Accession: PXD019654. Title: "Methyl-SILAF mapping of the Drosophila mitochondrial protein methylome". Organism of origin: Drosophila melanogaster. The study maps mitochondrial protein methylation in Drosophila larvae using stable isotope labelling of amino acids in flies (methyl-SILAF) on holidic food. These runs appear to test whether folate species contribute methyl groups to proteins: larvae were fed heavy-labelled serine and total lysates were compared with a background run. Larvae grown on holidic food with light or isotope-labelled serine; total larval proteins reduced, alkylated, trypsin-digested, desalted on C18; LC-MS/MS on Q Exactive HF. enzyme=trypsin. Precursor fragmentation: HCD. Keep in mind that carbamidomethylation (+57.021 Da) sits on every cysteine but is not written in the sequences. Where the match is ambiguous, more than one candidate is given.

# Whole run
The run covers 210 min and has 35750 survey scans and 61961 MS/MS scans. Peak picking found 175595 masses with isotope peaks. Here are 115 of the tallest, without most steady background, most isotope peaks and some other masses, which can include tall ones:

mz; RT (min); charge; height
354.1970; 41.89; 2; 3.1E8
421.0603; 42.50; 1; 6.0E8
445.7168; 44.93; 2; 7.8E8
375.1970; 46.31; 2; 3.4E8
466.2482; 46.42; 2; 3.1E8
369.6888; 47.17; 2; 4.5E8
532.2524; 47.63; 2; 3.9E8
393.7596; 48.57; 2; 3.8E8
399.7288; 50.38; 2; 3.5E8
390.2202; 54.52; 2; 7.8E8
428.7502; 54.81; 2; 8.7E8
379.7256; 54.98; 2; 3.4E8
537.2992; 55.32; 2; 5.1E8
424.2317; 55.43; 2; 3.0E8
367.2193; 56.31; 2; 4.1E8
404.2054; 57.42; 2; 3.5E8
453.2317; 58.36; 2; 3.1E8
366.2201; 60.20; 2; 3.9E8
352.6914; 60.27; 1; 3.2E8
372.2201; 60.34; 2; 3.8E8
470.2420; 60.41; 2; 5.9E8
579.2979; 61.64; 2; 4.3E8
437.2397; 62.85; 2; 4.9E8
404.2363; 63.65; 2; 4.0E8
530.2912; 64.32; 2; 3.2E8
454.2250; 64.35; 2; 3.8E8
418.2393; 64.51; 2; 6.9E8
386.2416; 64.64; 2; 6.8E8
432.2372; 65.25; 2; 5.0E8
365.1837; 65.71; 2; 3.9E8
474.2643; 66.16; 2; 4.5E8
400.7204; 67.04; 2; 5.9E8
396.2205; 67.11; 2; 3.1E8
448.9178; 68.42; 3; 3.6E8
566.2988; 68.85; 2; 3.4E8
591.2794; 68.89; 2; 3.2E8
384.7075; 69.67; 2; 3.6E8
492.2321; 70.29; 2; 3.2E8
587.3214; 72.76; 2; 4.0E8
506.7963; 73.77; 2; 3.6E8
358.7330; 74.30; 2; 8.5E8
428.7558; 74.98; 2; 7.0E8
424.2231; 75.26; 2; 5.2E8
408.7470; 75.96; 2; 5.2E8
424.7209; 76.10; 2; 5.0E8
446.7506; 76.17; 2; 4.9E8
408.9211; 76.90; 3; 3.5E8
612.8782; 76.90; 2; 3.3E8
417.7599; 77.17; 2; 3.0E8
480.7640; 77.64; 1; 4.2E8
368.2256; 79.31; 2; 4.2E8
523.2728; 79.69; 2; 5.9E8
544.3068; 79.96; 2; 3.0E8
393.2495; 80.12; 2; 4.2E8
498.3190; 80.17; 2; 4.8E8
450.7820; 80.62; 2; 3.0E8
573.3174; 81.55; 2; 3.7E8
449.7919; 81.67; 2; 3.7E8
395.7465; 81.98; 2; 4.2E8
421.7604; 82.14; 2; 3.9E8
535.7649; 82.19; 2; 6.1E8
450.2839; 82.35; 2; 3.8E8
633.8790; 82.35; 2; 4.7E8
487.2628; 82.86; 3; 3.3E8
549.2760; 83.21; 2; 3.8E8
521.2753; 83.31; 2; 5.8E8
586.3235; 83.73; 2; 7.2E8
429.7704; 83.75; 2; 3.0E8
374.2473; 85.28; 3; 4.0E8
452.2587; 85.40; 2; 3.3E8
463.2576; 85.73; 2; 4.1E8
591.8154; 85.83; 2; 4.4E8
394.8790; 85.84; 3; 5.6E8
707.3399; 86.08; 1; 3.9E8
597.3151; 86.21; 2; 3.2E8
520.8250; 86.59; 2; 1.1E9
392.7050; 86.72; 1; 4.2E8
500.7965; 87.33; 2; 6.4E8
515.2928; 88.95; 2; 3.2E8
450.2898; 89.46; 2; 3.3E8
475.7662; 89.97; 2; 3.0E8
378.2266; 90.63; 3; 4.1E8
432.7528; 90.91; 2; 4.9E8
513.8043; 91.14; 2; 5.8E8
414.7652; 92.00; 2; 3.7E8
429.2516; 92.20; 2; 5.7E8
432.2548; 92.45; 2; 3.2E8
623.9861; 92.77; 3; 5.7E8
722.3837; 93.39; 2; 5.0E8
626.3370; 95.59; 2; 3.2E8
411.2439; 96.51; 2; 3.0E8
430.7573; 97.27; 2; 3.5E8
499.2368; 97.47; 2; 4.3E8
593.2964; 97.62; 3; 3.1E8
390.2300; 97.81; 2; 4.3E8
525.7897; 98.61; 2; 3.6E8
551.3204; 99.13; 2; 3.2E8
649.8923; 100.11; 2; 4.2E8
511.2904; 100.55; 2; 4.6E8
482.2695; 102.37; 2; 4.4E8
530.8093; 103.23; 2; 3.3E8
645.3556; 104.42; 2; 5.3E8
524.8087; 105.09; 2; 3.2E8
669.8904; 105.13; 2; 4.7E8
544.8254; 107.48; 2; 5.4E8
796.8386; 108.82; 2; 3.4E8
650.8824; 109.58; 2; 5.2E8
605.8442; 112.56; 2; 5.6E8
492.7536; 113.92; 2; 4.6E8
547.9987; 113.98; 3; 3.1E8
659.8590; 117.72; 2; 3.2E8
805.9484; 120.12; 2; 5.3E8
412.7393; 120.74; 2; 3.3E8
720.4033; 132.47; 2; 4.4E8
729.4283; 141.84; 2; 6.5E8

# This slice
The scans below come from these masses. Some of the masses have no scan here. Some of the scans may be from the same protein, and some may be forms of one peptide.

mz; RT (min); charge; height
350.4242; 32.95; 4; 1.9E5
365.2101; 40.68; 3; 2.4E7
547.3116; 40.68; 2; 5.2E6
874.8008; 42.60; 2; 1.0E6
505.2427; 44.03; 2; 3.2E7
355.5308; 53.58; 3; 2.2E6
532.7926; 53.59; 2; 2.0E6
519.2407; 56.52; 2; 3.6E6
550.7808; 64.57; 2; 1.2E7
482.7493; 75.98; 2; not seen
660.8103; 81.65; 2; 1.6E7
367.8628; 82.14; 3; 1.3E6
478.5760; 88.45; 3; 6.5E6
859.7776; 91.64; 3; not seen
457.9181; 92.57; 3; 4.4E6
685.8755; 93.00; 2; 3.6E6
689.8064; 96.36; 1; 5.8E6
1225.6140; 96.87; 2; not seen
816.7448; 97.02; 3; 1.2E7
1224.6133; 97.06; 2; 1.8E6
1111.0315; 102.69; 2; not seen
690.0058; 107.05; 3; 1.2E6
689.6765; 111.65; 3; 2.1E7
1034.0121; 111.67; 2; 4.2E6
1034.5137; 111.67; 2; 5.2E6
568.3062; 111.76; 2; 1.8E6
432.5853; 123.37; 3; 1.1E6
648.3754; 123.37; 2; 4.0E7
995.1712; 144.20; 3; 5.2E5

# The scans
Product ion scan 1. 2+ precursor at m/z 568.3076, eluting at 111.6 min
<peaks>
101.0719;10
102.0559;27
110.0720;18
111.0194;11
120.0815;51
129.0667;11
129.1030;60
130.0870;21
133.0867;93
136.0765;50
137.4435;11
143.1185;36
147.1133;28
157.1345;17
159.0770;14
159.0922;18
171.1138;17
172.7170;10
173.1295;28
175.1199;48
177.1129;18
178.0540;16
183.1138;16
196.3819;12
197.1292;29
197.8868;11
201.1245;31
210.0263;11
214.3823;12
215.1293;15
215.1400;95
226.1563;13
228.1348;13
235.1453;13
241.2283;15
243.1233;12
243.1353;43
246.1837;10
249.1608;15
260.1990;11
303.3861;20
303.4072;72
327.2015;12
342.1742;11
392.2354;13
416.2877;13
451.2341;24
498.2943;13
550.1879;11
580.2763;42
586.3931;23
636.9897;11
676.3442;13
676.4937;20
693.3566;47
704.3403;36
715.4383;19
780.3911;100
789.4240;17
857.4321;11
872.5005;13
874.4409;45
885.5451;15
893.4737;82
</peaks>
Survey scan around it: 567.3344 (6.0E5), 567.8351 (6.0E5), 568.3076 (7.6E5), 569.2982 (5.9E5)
Interpreted peaks: 175.1199 -> y1 +R | 451.2341 -> y3 +FE | 580.2763 -> y4 +E | 693.3566 -> y5 +L | 780.3911 -> y6 +S | 893.4737 -> y7 +L | 243.1353 -> b2 +EI | 676.3442 -> y5-NH3 | 102.0559 -> a1 | 215.1400 -> a2 | 120.0815 -> imm F
Putative IDs:
1) EILSLEFER - 99%
Protein: Calcium uptake protein 1 homolog, mitochondrial (MICU1, A2VEI2)

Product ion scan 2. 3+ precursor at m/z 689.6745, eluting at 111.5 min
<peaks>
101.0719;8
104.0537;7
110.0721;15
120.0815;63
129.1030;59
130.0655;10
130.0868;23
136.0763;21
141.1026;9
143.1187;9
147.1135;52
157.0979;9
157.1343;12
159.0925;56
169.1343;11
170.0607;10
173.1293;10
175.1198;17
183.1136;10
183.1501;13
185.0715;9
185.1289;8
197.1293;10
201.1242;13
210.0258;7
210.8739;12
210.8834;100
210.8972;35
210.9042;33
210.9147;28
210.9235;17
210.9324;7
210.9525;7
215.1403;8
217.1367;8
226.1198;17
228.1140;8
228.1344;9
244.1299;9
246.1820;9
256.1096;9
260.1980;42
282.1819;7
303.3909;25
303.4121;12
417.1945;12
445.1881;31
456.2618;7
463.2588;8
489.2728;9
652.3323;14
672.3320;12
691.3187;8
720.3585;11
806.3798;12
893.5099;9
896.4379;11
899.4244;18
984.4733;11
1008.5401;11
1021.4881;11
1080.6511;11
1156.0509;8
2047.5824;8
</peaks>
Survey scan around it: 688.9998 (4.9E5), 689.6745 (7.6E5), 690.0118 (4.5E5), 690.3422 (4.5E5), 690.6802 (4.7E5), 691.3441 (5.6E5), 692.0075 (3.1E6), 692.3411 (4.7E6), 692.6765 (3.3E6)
Interpreted peaks: 147.1135 -> y1 +K | 260.1980 -> y2 +I | 489.2728 -> y4 +ND | 652.3323 -> y5 +Y | 893.5099 -> y7 +KL | 1008.5401 -> y8 +D | 720.3585 -> y12++ | 806.3798 -> y14++ +GD | 899.4244 -> y15++ +W | 984.4733 -> y17++ +GI | 157.0979 -> b2 +VG | 456.2618 -> b4 +IW | 130.0868 -> y1-NH3 | 129.1030 -> a2 | 101.0719 -> imm Q | 136.0763 -> imm Y | 159.0925 -> imm W
Putative IDs:
1) VGIWGDSDQTDKLYNDIK - 99%
Protein: MICOS complex subunit MIC13 homolog QIL1 (QIL1, Q9VVH3)

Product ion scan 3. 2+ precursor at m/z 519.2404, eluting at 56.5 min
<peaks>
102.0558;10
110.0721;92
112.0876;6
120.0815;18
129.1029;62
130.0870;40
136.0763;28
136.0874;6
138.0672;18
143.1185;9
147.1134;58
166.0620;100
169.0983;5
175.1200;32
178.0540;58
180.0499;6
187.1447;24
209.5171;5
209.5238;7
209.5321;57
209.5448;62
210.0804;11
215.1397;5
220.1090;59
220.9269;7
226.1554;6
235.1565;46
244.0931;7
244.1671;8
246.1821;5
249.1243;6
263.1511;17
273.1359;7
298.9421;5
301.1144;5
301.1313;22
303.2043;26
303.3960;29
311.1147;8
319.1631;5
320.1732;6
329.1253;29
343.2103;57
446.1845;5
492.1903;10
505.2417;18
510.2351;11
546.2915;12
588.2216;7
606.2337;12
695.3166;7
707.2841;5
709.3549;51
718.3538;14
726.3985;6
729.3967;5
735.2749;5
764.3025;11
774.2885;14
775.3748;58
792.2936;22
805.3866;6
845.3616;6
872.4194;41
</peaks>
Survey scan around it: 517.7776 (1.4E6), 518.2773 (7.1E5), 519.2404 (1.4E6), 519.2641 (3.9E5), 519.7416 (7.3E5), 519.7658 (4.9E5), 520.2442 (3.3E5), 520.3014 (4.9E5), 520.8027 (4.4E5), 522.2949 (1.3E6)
Interpreted peaks: 147.1134 -> y1 +K | 246.1821 -> y2 +V | 303.2043 -> y3 +G | 546.2915 -> y5 +NE | 709.3549 -> y6 +Y | 872.4194 -> y7 +Y | 166.0620 -> b1 +(+27.99)-H | 329.1253 -> b2 +Y | 492.1903 -> b3 +Y | 606.2337 -> b4 +N | 735.2749 -> b5 +E | 792.2936 -> b6 +G | 446.1845 -> b7++ +V | 129.1029 -> y1-H2O | 130.0870 -> y1-NH3 | 311.1147 -> b2-H2O | 588.2216 -> b4-H2O | 774.2885 -> b6-H2O | 138.0672 -> a1 | 301.1313 -> a2 | 707.2841 -> a5 | 764.3025 -> a6 | 510.2351 -> precursor-H2O++ | 244.0931 -> int. NE | 301.1144 -> int. NEG | 102.0558 -> imm E | 110.0721 -> imm H | 136.0763 -> imm Y
Putative IDs:
1) (+27.99)-HYYNEGVK - 90%
Protein: MICOS complex subunit MIC13 homolog QIL1 (QIL1, Q9VVH3)

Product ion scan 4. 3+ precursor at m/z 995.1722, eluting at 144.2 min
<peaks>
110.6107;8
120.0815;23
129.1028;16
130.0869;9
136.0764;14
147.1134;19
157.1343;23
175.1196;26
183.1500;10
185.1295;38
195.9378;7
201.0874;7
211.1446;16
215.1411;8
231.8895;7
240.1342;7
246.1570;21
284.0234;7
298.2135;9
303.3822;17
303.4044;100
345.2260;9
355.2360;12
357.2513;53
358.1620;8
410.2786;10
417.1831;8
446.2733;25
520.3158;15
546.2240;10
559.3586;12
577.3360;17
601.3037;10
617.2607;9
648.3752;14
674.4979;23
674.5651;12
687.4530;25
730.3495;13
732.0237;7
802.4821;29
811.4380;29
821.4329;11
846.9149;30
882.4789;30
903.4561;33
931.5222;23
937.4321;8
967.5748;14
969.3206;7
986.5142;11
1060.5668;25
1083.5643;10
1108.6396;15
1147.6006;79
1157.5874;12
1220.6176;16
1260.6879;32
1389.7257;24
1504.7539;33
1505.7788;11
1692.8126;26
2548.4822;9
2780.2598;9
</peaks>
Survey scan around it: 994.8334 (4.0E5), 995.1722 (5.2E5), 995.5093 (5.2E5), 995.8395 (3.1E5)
Interpreted peaks: 147.1134 -> y1 +K | 357.2513 -> y3 +PL | 520.3158 -> y4 +Y | 577.3360 -> y5 +G | 648.3752 -> y6 +A | 811.4380 -> y7 +Y | 882.4789 -> y8 +A | 1108.6396 -> y10 +LL | 937.4321 -> b17++ | 129.1028 -> y1-H2O | 130.0869 -> y1-NH3 | 240.1342 -> b2-H2O | 298.2135 -> int. LLA | 120.0815 -> imm F | 136.0764 -> imm Y
Putative IDs:
1) KEPNDEGNITEADFAELLLAYAGYPLK via the M+2 peak - 90%
Protein: Calcium uptake protein 1 homolog, mitochondrial (MICU1, A2VEI2)

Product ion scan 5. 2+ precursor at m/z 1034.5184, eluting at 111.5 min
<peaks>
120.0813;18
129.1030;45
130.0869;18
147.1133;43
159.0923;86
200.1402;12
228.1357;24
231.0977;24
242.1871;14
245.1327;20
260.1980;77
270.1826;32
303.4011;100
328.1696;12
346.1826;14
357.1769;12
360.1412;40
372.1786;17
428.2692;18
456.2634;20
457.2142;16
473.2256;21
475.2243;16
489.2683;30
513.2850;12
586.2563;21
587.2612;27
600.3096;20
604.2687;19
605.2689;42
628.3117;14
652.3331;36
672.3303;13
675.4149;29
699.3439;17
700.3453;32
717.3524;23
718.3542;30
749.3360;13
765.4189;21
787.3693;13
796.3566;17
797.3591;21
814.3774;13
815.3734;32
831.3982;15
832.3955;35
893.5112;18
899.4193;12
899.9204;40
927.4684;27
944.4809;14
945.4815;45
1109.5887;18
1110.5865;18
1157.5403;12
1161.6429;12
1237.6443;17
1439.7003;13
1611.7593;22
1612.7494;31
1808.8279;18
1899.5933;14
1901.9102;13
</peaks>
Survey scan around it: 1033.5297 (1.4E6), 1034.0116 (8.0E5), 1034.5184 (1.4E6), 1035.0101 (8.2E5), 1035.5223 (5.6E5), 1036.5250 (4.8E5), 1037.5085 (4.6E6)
Interpreted peaks: 147.1133 -> y1 +K | 260.1980 -> y2 +I | 489.2683 -> y4 +ND | 652.3331 -> y5 +Y | 765.4189 -> y6 +L | 893.5112 -> y7 +K | 1109.5887 -> y9 +TD | 1237.6443 -> y10 +Q | 1439.7003 -> y12 +SD | 1611.7593 -> y14 +GD | 899.4193 -> y15++ +W | 270.1826 -> b3 +VGI | 456.2634 -> b4 +W | 513.2850 -> b5 +G | 628.3117 -> b6 +D | 130.0869 -> y1-NH3 | 699.3439 -> b13-H2O++ | 129.1030 -> a2 | 242.1871 -> a3 | 428.2692 -> a4 | 159.0923 -> imm W | 899.9204 -> y15++ iso1 | 1110.5865 -> y9 iso1 | 1612.7494 -> y14 iso1
Putative IDs:
1) VGIWGDSDQTDKLYNDIK via the M+1 peak - 99%
Protein: MICOS complex subunit MIC13 homolog QIL1 (QIL1, Q9VVH3)

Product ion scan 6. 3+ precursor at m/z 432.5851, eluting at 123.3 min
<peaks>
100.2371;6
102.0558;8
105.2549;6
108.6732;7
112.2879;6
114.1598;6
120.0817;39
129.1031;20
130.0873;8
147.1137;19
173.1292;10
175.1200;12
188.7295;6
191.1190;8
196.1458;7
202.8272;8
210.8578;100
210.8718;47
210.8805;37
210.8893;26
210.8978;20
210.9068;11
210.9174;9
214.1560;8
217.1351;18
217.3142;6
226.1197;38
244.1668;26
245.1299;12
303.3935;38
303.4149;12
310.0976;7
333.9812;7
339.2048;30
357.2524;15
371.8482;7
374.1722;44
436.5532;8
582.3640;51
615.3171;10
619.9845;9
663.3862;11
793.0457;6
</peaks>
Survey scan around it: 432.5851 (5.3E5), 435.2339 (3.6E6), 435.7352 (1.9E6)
Interpreted peaks: 147.1137 -> y1 +K | 244.1668 -> y2 +P | 357.2524 -> y3 +L | 582.3640 -> y5 +PQ | 339.2048 -> b3 +QLP | 615.3171 -> b5 +FE | 129.1031 -> y1-H2O | 130.0873 -> y1-NH3 | 214.1560 -> a2 | 374.1722 -> int. PFE | 102.0558 -> imm E | 120.0817 -> imm F
Putative IDs:
1) QLPFEVPQLPK - 98%
Protein: MICOS complex subunit MIC13 homolog QIL1 (QIL1, Q9VVH3)

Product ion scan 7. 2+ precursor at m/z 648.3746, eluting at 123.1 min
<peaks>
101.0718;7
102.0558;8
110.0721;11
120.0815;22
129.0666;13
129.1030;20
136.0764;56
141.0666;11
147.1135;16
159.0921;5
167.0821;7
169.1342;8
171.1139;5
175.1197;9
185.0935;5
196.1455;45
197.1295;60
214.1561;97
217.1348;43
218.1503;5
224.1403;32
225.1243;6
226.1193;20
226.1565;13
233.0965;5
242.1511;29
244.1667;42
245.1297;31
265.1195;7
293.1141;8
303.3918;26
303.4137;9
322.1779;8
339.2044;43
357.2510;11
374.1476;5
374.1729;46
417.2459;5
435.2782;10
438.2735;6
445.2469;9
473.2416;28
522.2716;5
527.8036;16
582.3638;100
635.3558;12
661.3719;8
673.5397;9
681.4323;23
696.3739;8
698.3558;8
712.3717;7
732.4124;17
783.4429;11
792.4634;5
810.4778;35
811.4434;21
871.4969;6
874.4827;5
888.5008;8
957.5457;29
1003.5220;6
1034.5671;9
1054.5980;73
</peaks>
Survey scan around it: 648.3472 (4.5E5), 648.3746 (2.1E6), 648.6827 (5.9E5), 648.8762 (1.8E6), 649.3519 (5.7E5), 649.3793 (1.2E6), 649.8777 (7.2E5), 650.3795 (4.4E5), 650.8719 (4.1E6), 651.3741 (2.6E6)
The same neutral mass as scan 6, in a different charge state and at about the same time. Shared peaks include scan 6's b3, y1, y2, y3 and y5.
Interpreted peaks: 147.1135 -> y1 +K | 244.1667 -> y2 +P | 357.2510 -> y3 +L | 582.3638 -> y5 +PQ | 681.4323 -> y6 +V | 810.4778 -> y7 +E | 957.5457 -> y8 +F | 1054.5980 -> y9 +P | 527.8036 -> y9++ | 242.1511 -> b2 +QL | 339.2044 -> b3 +P | 811.4434 -> b7 | 129.1030 -> y1-H2O | 226.1565 -> y2-H2O | 792.4634 -> y7-H2O | 224.1403 -> b2-H2O | 225.1243 -> b2-NH3 | 322.1779 -> b3-NH3 | 696.3739 -> b6-H2O | 1034.5671 -> b9-H2O | 101.0718 -> a1 | 214.1561 -> a2 | 783.4429 -> a7 | 169.1342 -> int. VP-CO | 197.1295 -> int. VP | 217.1348 -> int. PF-CO | 226.1193 -> int. PQ | 245.1297 -> int. PF | 374.1729 -> int. PFE | 438.2735 -> int. VPQL | 473.2416 -> int. PFEV | 698.3558 -> int. PFEVPQ | 102.0558 -> imm E | 120.0815 -> imm F
Putative IDs:
1) QLPFEVPQLPK - 99%
Protein: MICOS complex subunit MIC13 homolog QIL1 (QIL1, Q9VVH3)

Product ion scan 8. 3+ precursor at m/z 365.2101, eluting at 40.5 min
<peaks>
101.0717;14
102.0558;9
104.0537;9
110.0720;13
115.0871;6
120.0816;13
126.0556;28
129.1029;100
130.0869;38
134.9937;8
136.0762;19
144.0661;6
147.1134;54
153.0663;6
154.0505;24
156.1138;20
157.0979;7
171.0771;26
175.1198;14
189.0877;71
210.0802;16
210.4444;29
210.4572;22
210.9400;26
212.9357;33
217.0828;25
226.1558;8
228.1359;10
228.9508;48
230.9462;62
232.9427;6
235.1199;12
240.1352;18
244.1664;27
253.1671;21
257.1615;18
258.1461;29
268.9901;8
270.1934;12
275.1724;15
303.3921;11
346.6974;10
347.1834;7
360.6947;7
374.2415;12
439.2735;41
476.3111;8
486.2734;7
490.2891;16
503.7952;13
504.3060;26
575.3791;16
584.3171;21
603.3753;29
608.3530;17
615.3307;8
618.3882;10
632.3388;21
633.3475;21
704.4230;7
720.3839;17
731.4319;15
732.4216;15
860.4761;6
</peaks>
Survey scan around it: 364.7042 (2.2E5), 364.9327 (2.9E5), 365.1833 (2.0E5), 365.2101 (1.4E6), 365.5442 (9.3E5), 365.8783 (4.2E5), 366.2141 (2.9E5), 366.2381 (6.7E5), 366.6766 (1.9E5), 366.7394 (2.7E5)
Interpreted peaks: 147.1134 -> y1 +K | 275.1724 -> y2 +Q | 374.2415 -> y3 +V | 608.3530 -> y5 +PH | 439.2735 -> y7++ +LR | 503.7952 -> y8++ +E | 217.0828 -> b2 +SE | 486.2734 -> b4 +LR | 720.3839 -> b6 +PH | 360.6947 -> b6++ | 129.1029 -> y1-H2O | 130.0869 -> y1-NH3 | 257.1615 -> y2-H2O | 258.1461 -> y2-NH3 | 189.0877 -> a2 | 490.2891 -> int. RPHV | 504.3060 -> int. LRPH | 101.0717 -> imm Q | 102.0558 -> imm E | 110.0720 -> imm H
Putative IDs:
1) SELRPHVQK - 99%
Protein: MICOS complex subunit MIC13 homolog QIL1 (QIL1, Q9VVH3)

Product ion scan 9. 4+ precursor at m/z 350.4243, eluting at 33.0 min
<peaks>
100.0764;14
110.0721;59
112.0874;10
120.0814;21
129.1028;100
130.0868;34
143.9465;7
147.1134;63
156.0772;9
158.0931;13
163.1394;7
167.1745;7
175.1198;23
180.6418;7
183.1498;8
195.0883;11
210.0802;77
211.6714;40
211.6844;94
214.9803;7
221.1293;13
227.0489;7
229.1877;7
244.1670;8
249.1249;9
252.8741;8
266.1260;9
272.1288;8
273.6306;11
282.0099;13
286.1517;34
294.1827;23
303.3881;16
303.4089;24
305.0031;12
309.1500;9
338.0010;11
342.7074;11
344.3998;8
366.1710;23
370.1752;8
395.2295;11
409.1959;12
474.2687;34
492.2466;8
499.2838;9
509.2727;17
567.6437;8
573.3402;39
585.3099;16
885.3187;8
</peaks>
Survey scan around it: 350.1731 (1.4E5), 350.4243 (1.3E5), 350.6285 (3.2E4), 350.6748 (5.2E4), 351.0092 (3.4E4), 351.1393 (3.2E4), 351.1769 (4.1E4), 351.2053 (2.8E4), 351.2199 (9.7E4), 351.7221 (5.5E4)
Interpreted peaks: 147.1134 -> y1 +K | 294.1827 -> y2 +F | 395.2295 -> y3 +T | 509.2727 -> y4 +N | 409.1959 -> b3 +HRD | 273.6306 -> b4++ +H | 309.1500 -> b5++ +A | 366.1710 -> b6++ +N | 129.1028 -> y1-H2O | 130.0868 -> y1-NH3 | 492.2466 -> y4-NH3 | 110.0721 -> imm H | 112.0874 -> imm R-NH3 | 120.0814 -> imm F
Putative IDs:
1) HRDHANTGNTFK via the M+1 peak - 99%
Protein: Calcium uptake protein 1 homolog, mitochondrial (MICU1, A2VEI2)

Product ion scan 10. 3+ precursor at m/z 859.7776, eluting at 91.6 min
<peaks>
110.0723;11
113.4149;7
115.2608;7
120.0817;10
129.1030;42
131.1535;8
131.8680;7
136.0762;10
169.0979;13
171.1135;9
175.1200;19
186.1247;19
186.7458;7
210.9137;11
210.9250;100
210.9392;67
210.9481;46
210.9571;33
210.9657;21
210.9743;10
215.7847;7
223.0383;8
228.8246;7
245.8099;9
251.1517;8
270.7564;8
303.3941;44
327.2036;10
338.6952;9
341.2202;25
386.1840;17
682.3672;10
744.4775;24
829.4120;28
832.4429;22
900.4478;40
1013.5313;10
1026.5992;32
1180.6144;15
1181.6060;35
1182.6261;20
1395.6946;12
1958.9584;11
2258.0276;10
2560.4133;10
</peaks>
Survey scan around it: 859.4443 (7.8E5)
Interpreted peaks: 341.2202 -> y3 +PPK | 171.1135 -> y3++ | 829.4120 -> y9 | 900.4478 -> y10 +A | 1013.5313 -> y11 +I | 1180.6144 -> b10 | 1395.6946 -> b12 +QS | 129.1030 -> y1-H2O | 120.0817 -> imm F
Putative IDs:
1) KVKDTFQDFAQSPAIAGGAESSPPK via the M+1 peak - 90%
Protein: MICOS complex subunit MIC13 homolog QIL1 (QIL1, Q9VVH3)

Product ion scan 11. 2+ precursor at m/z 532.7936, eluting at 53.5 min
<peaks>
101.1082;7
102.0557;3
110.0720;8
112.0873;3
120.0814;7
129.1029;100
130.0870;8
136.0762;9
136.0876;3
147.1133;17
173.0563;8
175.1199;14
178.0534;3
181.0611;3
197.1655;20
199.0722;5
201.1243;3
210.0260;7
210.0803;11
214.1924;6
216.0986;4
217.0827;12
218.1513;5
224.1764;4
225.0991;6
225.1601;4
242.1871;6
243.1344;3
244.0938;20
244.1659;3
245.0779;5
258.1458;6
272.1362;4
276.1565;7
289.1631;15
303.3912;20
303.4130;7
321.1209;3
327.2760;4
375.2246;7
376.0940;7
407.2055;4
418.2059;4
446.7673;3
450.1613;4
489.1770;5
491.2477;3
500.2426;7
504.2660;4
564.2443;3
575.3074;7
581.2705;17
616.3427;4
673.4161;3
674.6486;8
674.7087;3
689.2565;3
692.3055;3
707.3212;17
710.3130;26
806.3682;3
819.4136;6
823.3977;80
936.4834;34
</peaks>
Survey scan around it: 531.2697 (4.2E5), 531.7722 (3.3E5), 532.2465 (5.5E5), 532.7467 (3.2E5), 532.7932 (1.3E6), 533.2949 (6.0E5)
Interpreted peaks: 175.1199 -> y1 +R | 289.1631 -> y2 +N | 418.2059 -> y3 +E | 581.2705 -> y4 +Y | 710.3130 -> y5 +E | 823.3977 -> y6 +I | 936.4834 -> y7 +I | 242.1871 -> b2 +KI | 272.1362 -> y2-NH3 | 564.2443 -> y4-NH3 | 692.3055 -> y5-H2O | 806.3682 -> y6-NH3 | 224.1764 -> b2-H2O | 225.1601 -> b2-NH3 | 101.1082 -> a1 | 214.1924 -> a2 | 327.2760 -> a3 | 102.0557 -> imm E | 112.0873 -> imm R-NH3 | 136.0762 -> imm Y
Putative IDs:
1) KIIEYENR - 99%
Protein: Calcium uptake protein 1 homolog, mitochondrial (MICU1, A2VEI2)

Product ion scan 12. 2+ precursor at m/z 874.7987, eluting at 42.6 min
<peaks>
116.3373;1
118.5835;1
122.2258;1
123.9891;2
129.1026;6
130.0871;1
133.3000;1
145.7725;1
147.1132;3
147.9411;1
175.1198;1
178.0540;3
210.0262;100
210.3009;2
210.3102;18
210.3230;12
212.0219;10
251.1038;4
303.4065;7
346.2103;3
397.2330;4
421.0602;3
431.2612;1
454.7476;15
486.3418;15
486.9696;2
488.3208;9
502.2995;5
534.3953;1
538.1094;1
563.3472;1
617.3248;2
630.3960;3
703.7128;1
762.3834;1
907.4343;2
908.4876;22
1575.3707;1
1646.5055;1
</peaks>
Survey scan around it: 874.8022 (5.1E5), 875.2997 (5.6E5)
Interpreted peaks: nothing assigned
Putative IDs: unassigned

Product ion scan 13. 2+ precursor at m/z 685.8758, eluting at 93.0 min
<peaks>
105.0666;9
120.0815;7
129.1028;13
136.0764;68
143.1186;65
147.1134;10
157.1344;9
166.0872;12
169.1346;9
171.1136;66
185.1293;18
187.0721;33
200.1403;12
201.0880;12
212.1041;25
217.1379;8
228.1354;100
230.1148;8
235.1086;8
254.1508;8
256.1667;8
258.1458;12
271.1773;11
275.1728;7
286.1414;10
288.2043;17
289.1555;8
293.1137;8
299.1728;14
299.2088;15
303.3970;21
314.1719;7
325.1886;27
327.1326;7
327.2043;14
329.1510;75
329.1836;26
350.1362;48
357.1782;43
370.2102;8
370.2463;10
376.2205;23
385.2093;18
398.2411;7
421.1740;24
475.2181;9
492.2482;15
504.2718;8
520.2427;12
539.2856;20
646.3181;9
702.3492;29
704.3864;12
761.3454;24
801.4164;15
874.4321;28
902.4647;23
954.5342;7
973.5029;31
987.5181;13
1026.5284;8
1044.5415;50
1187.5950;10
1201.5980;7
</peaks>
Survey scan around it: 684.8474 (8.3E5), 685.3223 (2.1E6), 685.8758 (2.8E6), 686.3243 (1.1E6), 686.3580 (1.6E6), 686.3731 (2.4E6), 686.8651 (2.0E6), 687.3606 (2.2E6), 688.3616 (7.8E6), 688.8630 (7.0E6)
Interpreted peaks: 147.1134 -> y1 +K | 275.1728 -> y2 +Q | 376.2205 -> y3 +T | 539.2856 -> y4 +Y | 702.3492 -> y5 +Y | 801.4164 -> y6 +V | 902.4647 -> y7 +T | 973.5029 -> y8 +A | 1044.5415 -> y9 +A | 228.1354 -> b3 +GGL | 327.2043 -> b4 +V | 398.2411 -> b5 +A | 129.1028 -> y1-H2O | 258.1458 -> y2-NH3 | 1026.5284 -> y9-H2O | 200.1403 -> a3 | 299.2088 -> a4 | 370.2463 -> a5 | 136.0764 -> imm Y
Putative IDs:
1) GGLVAATVYYTQK - 99%
Protein: MICOS complex subunit MIC13 homolog QIL1 (QIL1, Q9VVH3)

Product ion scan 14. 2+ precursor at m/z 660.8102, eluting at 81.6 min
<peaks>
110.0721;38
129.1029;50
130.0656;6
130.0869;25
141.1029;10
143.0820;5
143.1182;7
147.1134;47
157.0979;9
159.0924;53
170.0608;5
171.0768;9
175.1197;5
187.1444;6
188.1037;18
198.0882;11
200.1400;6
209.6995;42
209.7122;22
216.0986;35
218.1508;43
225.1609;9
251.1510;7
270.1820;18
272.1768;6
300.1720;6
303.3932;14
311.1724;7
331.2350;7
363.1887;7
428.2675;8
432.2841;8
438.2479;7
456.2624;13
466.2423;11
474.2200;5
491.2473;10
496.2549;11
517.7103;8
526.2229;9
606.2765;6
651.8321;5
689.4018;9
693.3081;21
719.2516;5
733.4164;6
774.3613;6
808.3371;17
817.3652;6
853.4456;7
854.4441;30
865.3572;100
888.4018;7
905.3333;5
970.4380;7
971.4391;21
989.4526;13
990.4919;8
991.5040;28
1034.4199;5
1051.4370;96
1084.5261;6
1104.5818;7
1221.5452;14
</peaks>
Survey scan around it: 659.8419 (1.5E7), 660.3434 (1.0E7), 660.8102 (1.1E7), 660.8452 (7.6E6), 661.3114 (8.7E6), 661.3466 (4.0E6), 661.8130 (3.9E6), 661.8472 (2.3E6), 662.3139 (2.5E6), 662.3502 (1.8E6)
Relative to scan 2, the neutral mass is about 746.40 Da lighter. The peaks in common include that scan's b2, b4 and y1. Shifted by that mass, divided by the ion's charge: scan 2's y15++ to 526.2229 (y9++ here).
Interpreted peaks: 147.1134 -> y1 +K | 363.1887 -> y3 +TD | 491.2473 -> y4 +Q | 606.2765 -> y5 +D | 693.3081 -> y6 +S | 808.3371 -> y7 +D | 865.3572 -> y8 +G | 1051.4370 -> y9 +W | 526.2229 -> y9++ | 1221.5452 -> y11 +GI | 157.0979 -> b2 +VG | 270.1820 -> b3 +I | 456.2624 -> b4 +W | 130.0869 -> y1-NH3 | 474.2200 -> y4-NH3 | 1034.4199 -> y9-NH3 | 517.7103 -> y9-NH3++ | 438.2479 -> b4-H2O | 129.1029 -> a2 | 428.2675 -> a4 | 272.1768 -> int. IW-CO | 300.1720 -> int. IW | 159.0924 -> imm W
Putative IDs:
1) VGIWGDSDQTDK - 99%
Protein: MICOS complex subunit MIC13 homolog QIL1 (QIL1, Q9VVH3)

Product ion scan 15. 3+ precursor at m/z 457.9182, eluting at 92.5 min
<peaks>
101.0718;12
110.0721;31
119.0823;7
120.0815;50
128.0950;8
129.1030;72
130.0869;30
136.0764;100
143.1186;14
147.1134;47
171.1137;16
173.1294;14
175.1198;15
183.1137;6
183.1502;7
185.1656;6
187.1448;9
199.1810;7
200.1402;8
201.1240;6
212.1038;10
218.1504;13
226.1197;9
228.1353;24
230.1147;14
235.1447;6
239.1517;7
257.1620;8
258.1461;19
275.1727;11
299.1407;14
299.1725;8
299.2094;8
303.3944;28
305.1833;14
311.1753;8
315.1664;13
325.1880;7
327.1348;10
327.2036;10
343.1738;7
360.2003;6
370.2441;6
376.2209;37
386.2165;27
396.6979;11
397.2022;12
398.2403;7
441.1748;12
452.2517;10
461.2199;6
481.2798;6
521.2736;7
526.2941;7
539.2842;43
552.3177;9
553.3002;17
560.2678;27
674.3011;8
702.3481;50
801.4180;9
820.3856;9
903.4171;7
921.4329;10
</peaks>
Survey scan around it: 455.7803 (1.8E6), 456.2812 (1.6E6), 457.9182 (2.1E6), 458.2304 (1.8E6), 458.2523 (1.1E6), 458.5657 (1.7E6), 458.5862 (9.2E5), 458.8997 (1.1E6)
Interpreted peaks: 147.1134 -> y1 +K | 275.1727 -> y2 +Q | 376.2209 -> y3 +T | 539.2842 -> y4 +Y | 702.3481 -> y5 +Y | 801.4180 -> y6 +V | 228.1353 -> b3 +GGL | 327.2036 -> b4 +V | 398.2403 -> b5 +A | 129.1030 -> y1-H2O | 130.0869 -> y1-NH3 | 257.1620 -> y2-H2O | 258.1461 -> y2-NH3 | 521.2736 -> y4-H2O | 552.3177 -> b7-H2O | 200.1402 -> a3 | 299.2094 -> a4 | 370.2441 -> a5 | 101.0718 -> imm Q | 136.0764 -> imm Y
Putative IDs:
1) GGLVAATVYYTQK via the M+1 peak - 99%
Protein: MICOS complex subunit MIC13 homolog QIL1 (QIL1, Q9VVH3)

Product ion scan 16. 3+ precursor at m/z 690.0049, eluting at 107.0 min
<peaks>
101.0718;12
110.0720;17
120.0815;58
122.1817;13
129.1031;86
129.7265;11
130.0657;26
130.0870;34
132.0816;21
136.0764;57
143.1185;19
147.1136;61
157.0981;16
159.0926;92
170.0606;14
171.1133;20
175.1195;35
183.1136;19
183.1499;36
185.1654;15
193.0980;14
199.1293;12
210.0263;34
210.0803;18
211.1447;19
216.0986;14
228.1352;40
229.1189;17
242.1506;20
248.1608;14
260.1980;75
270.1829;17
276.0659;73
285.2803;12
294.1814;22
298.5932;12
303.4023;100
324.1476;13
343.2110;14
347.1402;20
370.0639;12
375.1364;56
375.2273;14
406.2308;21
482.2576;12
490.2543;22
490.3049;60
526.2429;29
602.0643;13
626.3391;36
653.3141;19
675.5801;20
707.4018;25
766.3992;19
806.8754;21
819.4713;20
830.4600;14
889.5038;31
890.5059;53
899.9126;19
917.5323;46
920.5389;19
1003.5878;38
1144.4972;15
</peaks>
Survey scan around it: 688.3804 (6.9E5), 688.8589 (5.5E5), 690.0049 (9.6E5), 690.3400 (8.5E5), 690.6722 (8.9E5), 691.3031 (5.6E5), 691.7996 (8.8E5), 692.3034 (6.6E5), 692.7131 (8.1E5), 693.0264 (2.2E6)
Relative to scan 2, this peptide measures about 0.99 Da heavier. Recurring here: scan 2's b2, y1 and y2. Moved by the same mass, divided by the ion's charge: scan 2's y4 to 490.2543, y5 to 653.3141, y14++ to 806.8754, y15++ to 899.9126.
Interpreted peaks: 147.1136 -> y1 +K | 260.1980 -> y2 +I | 375.2273 -> y3 +D | 490.2543 -> y4 +N(+0.98) | 653.3141 -> y5 +Y | 766.3992 -> y6 +L | 806.8754 -> y14++ | 899.9126 -> y15++ +W | 157.0981 -> b2 +VG | 270.1829 -> b3 +I | 130.0870 -> y1-NH3 | 129.1031 -> a2 | 101.0718 -> imm Q | 136.0764 -> imm Y | 159.0926 -> imm W
Putative IDs:
1) VGIWGDSDQTDKLYN(+0.98)DIK - 99%
Protein: MICOS complex subunit MIC13 homolog QIL1 (QIL1, Q9VVH3)

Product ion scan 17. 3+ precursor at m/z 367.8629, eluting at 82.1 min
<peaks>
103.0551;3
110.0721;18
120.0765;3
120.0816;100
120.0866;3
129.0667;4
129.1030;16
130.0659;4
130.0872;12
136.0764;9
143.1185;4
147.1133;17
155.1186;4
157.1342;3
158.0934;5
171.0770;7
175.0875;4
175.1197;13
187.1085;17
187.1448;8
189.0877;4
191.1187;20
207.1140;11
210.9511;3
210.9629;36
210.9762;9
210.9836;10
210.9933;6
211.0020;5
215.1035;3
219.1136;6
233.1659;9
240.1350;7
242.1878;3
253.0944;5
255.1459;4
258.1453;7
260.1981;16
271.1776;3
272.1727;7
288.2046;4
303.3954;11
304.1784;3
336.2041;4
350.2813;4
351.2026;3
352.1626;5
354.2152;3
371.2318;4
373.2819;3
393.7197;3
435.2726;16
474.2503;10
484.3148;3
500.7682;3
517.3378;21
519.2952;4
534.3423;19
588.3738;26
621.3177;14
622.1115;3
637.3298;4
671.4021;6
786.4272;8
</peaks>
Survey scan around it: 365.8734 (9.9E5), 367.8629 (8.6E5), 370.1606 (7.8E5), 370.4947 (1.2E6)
Interpreted peaks: 175.1197 -> y1 +R | 288.2046 -> y2 +L | 435.2726 -> y3 +F | 534.3423 -> y4 +V | 671.4021 -> y5 +H | 336.2041 -> y5++ | 786.4272 -> y6 +D | 393.7197 -> y6++ | 500.7682 -> y8++ +DV | 158.0934 -> y1-NH3 | 271.1776 -> y2-NH3 | 189.0877 -> a2 | 352.1626 -> int. VDH | 110.0721 -> imm H | 120.0816 -> imm F
Putative IDs:
1) TDVDHVFLR - 99%
Protein: Dromyosuppressin (Ms, P61849)

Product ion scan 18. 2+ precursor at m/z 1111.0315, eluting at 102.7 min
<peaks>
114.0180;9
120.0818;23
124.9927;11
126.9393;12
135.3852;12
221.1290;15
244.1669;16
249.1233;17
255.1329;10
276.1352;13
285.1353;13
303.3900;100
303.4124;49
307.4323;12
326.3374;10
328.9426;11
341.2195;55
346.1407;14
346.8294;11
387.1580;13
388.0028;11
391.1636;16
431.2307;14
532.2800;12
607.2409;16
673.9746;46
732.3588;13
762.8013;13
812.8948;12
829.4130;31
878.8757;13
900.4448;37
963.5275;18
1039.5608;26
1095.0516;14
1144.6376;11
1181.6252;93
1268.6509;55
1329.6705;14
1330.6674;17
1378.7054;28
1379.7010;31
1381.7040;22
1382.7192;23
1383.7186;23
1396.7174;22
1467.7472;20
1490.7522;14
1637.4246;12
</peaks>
Interpreted peaks: 244.1669 -> y2 +PK | 341.2195 -> y3 +P | 829.4130 -> y9 | 900.4448 -> y10 +A | 1181.6252 -> y13 +PAI | 1268.6509 -> y14 +S | 1396.7174 -> y15 +Q | 1467.7472 -> y16 +A | 607.2409 -> b5 | 1378.7054 -> y15-H2O | 1379.7010 -> y15-NH3 | 346.1407 -> b3-H2O | 391.1636 -> int. FQD | 120.0818 -> imm F
Putative IDs:
1) DTFQDFAQSPAIAGGAESSPPK - 90%
Protein: MICOS complex subunit MIC13 homolog QIL1 (QIL1, Q9VVH3)

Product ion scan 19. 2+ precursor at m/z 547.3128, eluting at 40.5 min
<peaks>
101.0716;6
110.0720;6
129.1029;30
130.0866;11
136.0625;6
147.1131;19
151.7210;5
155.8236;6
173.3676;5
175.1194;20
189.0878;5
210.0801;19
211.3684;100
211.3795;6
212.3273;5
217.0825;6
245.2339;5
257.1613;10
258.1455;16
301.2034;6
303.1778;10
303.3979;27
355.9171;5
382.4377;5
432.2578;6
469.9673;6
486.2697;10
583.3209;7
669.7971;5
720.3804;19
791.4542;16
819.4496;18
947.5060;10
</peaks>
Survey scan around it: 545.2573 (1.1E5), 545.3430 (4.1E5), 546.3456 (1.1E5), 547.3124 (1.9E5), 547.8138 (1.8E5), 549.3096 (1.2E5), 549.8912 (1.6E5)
The same neutral mass as scan 8, in a different charge state and at about the same time. Recurring here: that scan's b2, b4, b6 and y1.
Interpreted peaks: 147.1131 -> y1 +K | 217.0825 -> b2 +SE | 486.2697 -> b4 +LR | 583.3209 -> b5 +P | 720.3804 -> b6 +H | 819.4496 -> b7 +V | 947.5060 -> b8 +Q | 129.1029 -> y1-H2O | 130.0866 -> y1-NH3 | 257.1613 -> y2-H2O | 258.1455 -> y2-NH3 | 189.0878 -> a2 | 791.4542 -> a7 | 101.0716 -> imm Q | 110.0720 -> imm H
Putative IDs:
1) SELRPHVQK - 99%
Protein: MICOS complex subunit MIC13 homolog QIL1 (QIL1, Q9VVH3)

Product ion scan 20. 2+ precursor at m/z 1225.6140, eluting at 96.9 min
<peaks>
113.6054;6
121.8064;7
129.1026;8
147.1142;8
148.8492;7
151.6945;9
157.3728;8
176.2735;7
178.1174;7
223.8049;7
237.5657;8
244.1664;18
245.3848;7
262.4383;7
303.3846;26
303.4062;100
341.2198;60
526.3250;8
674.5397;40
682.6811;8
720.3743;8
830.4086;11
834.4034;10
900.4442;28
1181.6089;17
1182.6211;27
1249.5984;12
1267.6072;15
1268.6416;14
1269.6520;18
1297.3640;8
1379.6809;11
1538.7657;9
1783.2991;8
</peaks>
Interpreted peaks: 147.1142 -> y1 +K | 244.1664 -> y2 +P | 341.2198 -> y3 +P | 900.4442 -> y10 | 1181.6089 -> y13 +PAI | 1268.6416 -> y14 +S | 834.4034 -> b7 | 1267.6072 -> b11 | 129.1026 -> y1-H2O | 1379.6809 -> y15-NH3 | 1249.5984 -> b11-H2O | 830.4086 -> b16-NH3++ | 1182.6211 -> y13 iso1 | 1269.6520 -> y14 iso1
Putative IDs:
1) VKDTFQDFAQSPAIAGGAESSPPK via the M+2 peak - 90%
Protein: MICOS complex subunit MIC13 homolog QIL1 (QIL1, Q9VVH3)

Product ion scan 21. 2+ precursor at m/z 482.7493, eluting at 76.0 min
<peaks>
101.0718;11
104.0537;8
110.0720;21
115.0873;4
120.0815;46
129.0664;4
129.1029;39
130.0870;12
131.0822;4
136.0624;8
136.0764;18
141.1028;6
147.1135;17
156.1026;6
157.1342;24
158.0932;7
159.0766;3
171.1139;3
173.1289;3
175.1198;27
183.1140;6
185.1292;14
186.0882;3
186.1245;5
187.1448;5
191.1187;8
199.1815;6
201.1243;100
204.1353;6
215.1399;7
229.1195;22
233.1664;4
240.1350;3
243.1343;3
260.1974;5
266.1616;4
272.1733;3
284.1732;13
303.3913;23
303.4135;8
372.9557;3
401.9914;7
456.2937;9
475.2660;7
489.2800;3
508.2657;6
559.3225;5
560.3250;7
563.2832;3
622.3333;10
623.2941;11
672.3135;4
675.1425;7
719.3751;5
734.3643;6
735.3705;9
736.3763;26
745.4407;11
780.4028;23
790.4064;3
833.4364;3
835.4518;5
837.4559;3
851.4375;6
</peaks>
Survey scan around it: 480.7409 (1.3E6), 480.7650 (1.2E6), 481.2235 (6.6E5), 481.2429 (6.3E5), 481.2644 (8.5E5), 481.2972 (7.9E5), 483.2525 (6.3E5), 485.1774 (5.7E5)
Interpreted peaks: nothing assigned
Putative IDs: no peptide assigned

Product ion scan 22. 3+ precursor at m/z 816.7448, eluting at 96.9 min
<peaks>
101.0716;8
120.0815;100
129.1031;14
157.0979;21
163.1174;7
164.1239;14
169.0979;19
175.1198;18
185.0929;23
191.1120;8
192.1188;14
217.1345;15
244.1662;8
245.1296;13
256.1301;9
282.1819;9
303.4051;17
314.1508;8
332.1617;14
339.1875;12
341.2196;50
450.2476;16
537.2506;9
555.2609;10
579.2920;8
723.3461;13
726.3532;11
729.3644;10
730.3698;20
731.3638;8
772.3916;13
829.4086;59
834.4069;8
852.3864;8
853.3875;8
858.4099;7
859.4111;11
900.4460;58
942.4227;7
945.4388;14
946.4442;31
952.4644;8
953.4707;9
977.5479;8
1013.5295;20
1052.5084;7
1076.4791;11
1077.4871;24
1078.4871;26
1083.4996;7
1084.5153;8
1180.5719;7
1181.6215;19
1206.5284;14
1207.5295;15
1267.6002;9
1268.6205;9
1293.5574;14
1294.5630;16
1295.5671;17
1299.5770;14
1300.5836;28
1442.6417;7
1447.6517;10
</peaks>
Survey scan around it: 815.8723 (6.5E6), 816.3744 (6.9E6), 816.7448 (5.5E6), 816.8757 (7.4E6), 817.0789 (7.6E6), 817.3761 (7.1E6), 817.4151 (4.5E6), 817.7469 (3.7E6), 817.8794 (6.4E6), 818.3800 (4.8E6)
Relative to scan 18, this peptide measures about 227.16 Da heavier. Recurring here: scan 18's y2, y3, y9, y10 and y13. Shifted by that mass: scan 18's b5 to 834.4069 (b7 here).
Interpreted peaks: 244.1662 -> y2 +PK | 341.2196 -> y3 +P | 772.3916 -> y8 | 829.4086 -> y9 +G | 900.4460 -> y10 +A | 1013.5295 -> y11 +I | 1181.6215 -> y13 +PA | 834.4069 -> b7 | 1052.5084 -> b9 +FA | 1180.5719 -> b10 +Q | 1267.6002 -> b11 +S | 129.1031 -> y1-H2O | 314.1508 -> y6-NH3++ | 256.1301 -> int. SPA | 282.1819 -> int. PAI | 101.0716 -> imm Q | 120.0815 -> imm F
Putative IDs:
1) VKDTFQDFAQSPAIAGGAESSPPK - 90%
Protein: MICOS complex subunit MIC13 homolog QIL1 (QIL1, Q9VVH3)

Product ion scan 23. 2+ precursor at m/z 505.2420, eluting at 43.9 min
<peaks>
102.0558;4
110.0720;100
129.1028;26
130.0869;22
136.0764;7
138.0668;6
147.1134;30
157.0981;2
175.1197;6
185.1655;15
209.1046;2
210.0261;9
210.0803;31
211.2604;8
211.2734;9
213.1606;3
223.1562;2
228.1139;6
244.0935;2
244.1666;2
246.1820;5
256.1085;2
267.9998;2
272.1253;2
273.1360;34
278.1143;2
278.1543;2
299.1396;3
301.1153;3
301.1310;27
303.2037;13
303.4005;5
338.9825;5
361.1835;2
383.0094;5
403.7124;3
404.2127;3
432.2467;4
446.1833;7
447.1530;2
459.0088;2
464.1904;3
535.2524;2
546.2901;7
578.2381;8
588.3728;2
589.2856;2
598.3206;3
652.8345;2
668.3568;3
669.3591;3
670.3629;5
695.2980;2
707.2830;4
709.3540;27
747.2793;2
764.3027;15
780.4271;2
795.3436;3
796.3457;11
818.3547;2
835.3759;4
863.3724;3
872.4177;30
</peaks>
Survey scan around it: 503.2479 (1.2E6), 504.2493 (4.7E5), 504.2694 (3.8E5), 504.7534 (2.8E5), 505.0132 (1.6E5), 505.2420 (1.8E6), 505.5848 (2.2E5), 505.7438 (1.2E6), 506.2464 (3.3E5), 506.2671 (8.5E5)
Against scan 3, this peptide measures about 28.00 Da lighter. Recurring here: scan 3's y1, y2, y3, y5, y6 and y7. Shifted by that mass: that scan's b2 to 301.1310, b3 to 464.1904, b4 to 578.2381, b5 to 707.2830, b6 to 764.3027.
Interpreted peaks: 147.1134 -> y1 +K | 246.1820 -> y2 +V | 303.2037 -> y3 +G | 432.2467 -> y4 +E | 546.2901 -> y5 +N | 709.3540 -> y6 +Y | 872.4177 -> y7 +Y | 301.1310 -> b2 +HY | 464.1904 -> b3 +Y | 578.2381 -> b4 +N | 707.2830 -> b5 +E | 764.3027 -> b6 +G | 863.3724 -> b7 +V | 129.1028 -> y1-H2O | 130.0869 -> y1-NH3 | 446.1833 -> b3-H2O | 747.2793 -> b6-NH3 | 273.1360 -> a2 | 835.3759 -> a7 | 157.0981 -> int. GV | 244.0935 -> int. NE | 278.1143 -> int. YN | 301.1153 -> int. NEG | 102.0558 -> imm E | 110.0720 -> imm H | 136.0764 -> imm Y
Putative IDs:
1) HYYNEGVK - 99%
Protein: MICOS complex subunit MIC13 homolog QIL1 (QIL1, Q9VVH3)

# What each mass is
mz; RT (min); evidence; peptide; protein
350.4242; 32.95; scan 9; HRDHANTGNTFK via the M+1 peak; MICU1
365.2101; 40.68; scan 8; SELRPHVQK; QIL1
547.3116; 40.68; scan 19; SELRPHVQK; QIL1
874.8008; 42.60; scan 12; unknown; -
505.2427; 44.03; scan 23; HYYNEGVK; QIL1
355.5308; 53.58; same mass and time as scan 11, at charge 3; KIIEYENR; MICU1
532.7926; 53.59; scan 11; KIIEYENR; MICU1
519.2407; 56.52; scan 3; (+27.99)-HYYNEGVK; QIL1
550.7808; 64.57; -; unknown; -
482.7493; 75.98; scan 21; unknown; -
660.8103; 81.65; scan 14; VGIWGDSDQTDK; QIL1
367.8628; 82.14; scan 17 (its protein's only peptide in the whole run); TDVDHVFLR; Ms (rests on one peptide)
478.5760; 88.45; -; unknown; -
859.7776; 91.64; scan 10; KVKDTFQDFAQSPAIAGGAESSPPK via the M+1 peak; QIL1
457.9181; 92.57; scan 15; GGLVAATVYYTQK via the M+1 peak; QIL1
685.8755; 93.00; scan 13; GGLVAATVYYTQK; QIL1
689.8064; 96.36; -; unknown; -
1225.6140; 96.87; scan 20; VKDTFQDFAQSPAIAGGAESSPPK via the M+2 peak; QIL1
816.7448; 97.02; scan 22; VKDTFQDFAQSPAIAGGAESSPPK; QIL1
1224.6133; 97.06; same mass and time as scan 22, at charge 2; VKDTFQDFAQSPAIAGGAESSPPK; QIL1
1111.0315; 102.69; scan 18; DTFQDFAQSPAIAGGAESSPPK; QIL1
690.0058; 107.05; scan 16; VGIWGDSDQTDKLYN(+0.98)DIK; QIL1
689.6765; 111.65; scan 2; VGIWGDSDQTDKLYNDIK; QIL1
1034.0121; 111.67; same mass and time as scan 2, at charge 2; VGIWGDSDQTDKLYNDIK; QIL1
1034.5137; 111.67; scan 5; VGIWGDSDQTDKLYNDIK via the M+1 peak; QIL1
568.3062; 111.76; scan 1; EILSLEFER; MICU1
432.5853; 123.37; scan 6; QLPFEVPQLPK; QIL1
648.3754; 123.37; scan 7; QLPFEVPQLPK; QIL1
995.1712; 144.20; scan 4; KEPNDEGNITEADFAELLLAYAGYPLK via the M+2 peak; MICU1

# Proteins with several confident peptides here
- Scans 1, 4, 9 and 11: 4 peptides of Calcium uptake protein 1 homolog, mitochondrial (MICU1, A2VEI2). These scans cover residues 162-169, 310-321 and 355-390 of its 525 residues.
- Scans 2, 3, 5, 6, 7, 8, 10, 13, 14, 15, 16, 18, 19, 20, 22 and 23: 9 peptides of MICOS complex subunit MIC13 homolog QIL1 (QIL1, Q9VVH3). These scans cover residues 9-48, 52-62, 72-79 and 98-122 of its 122 residues.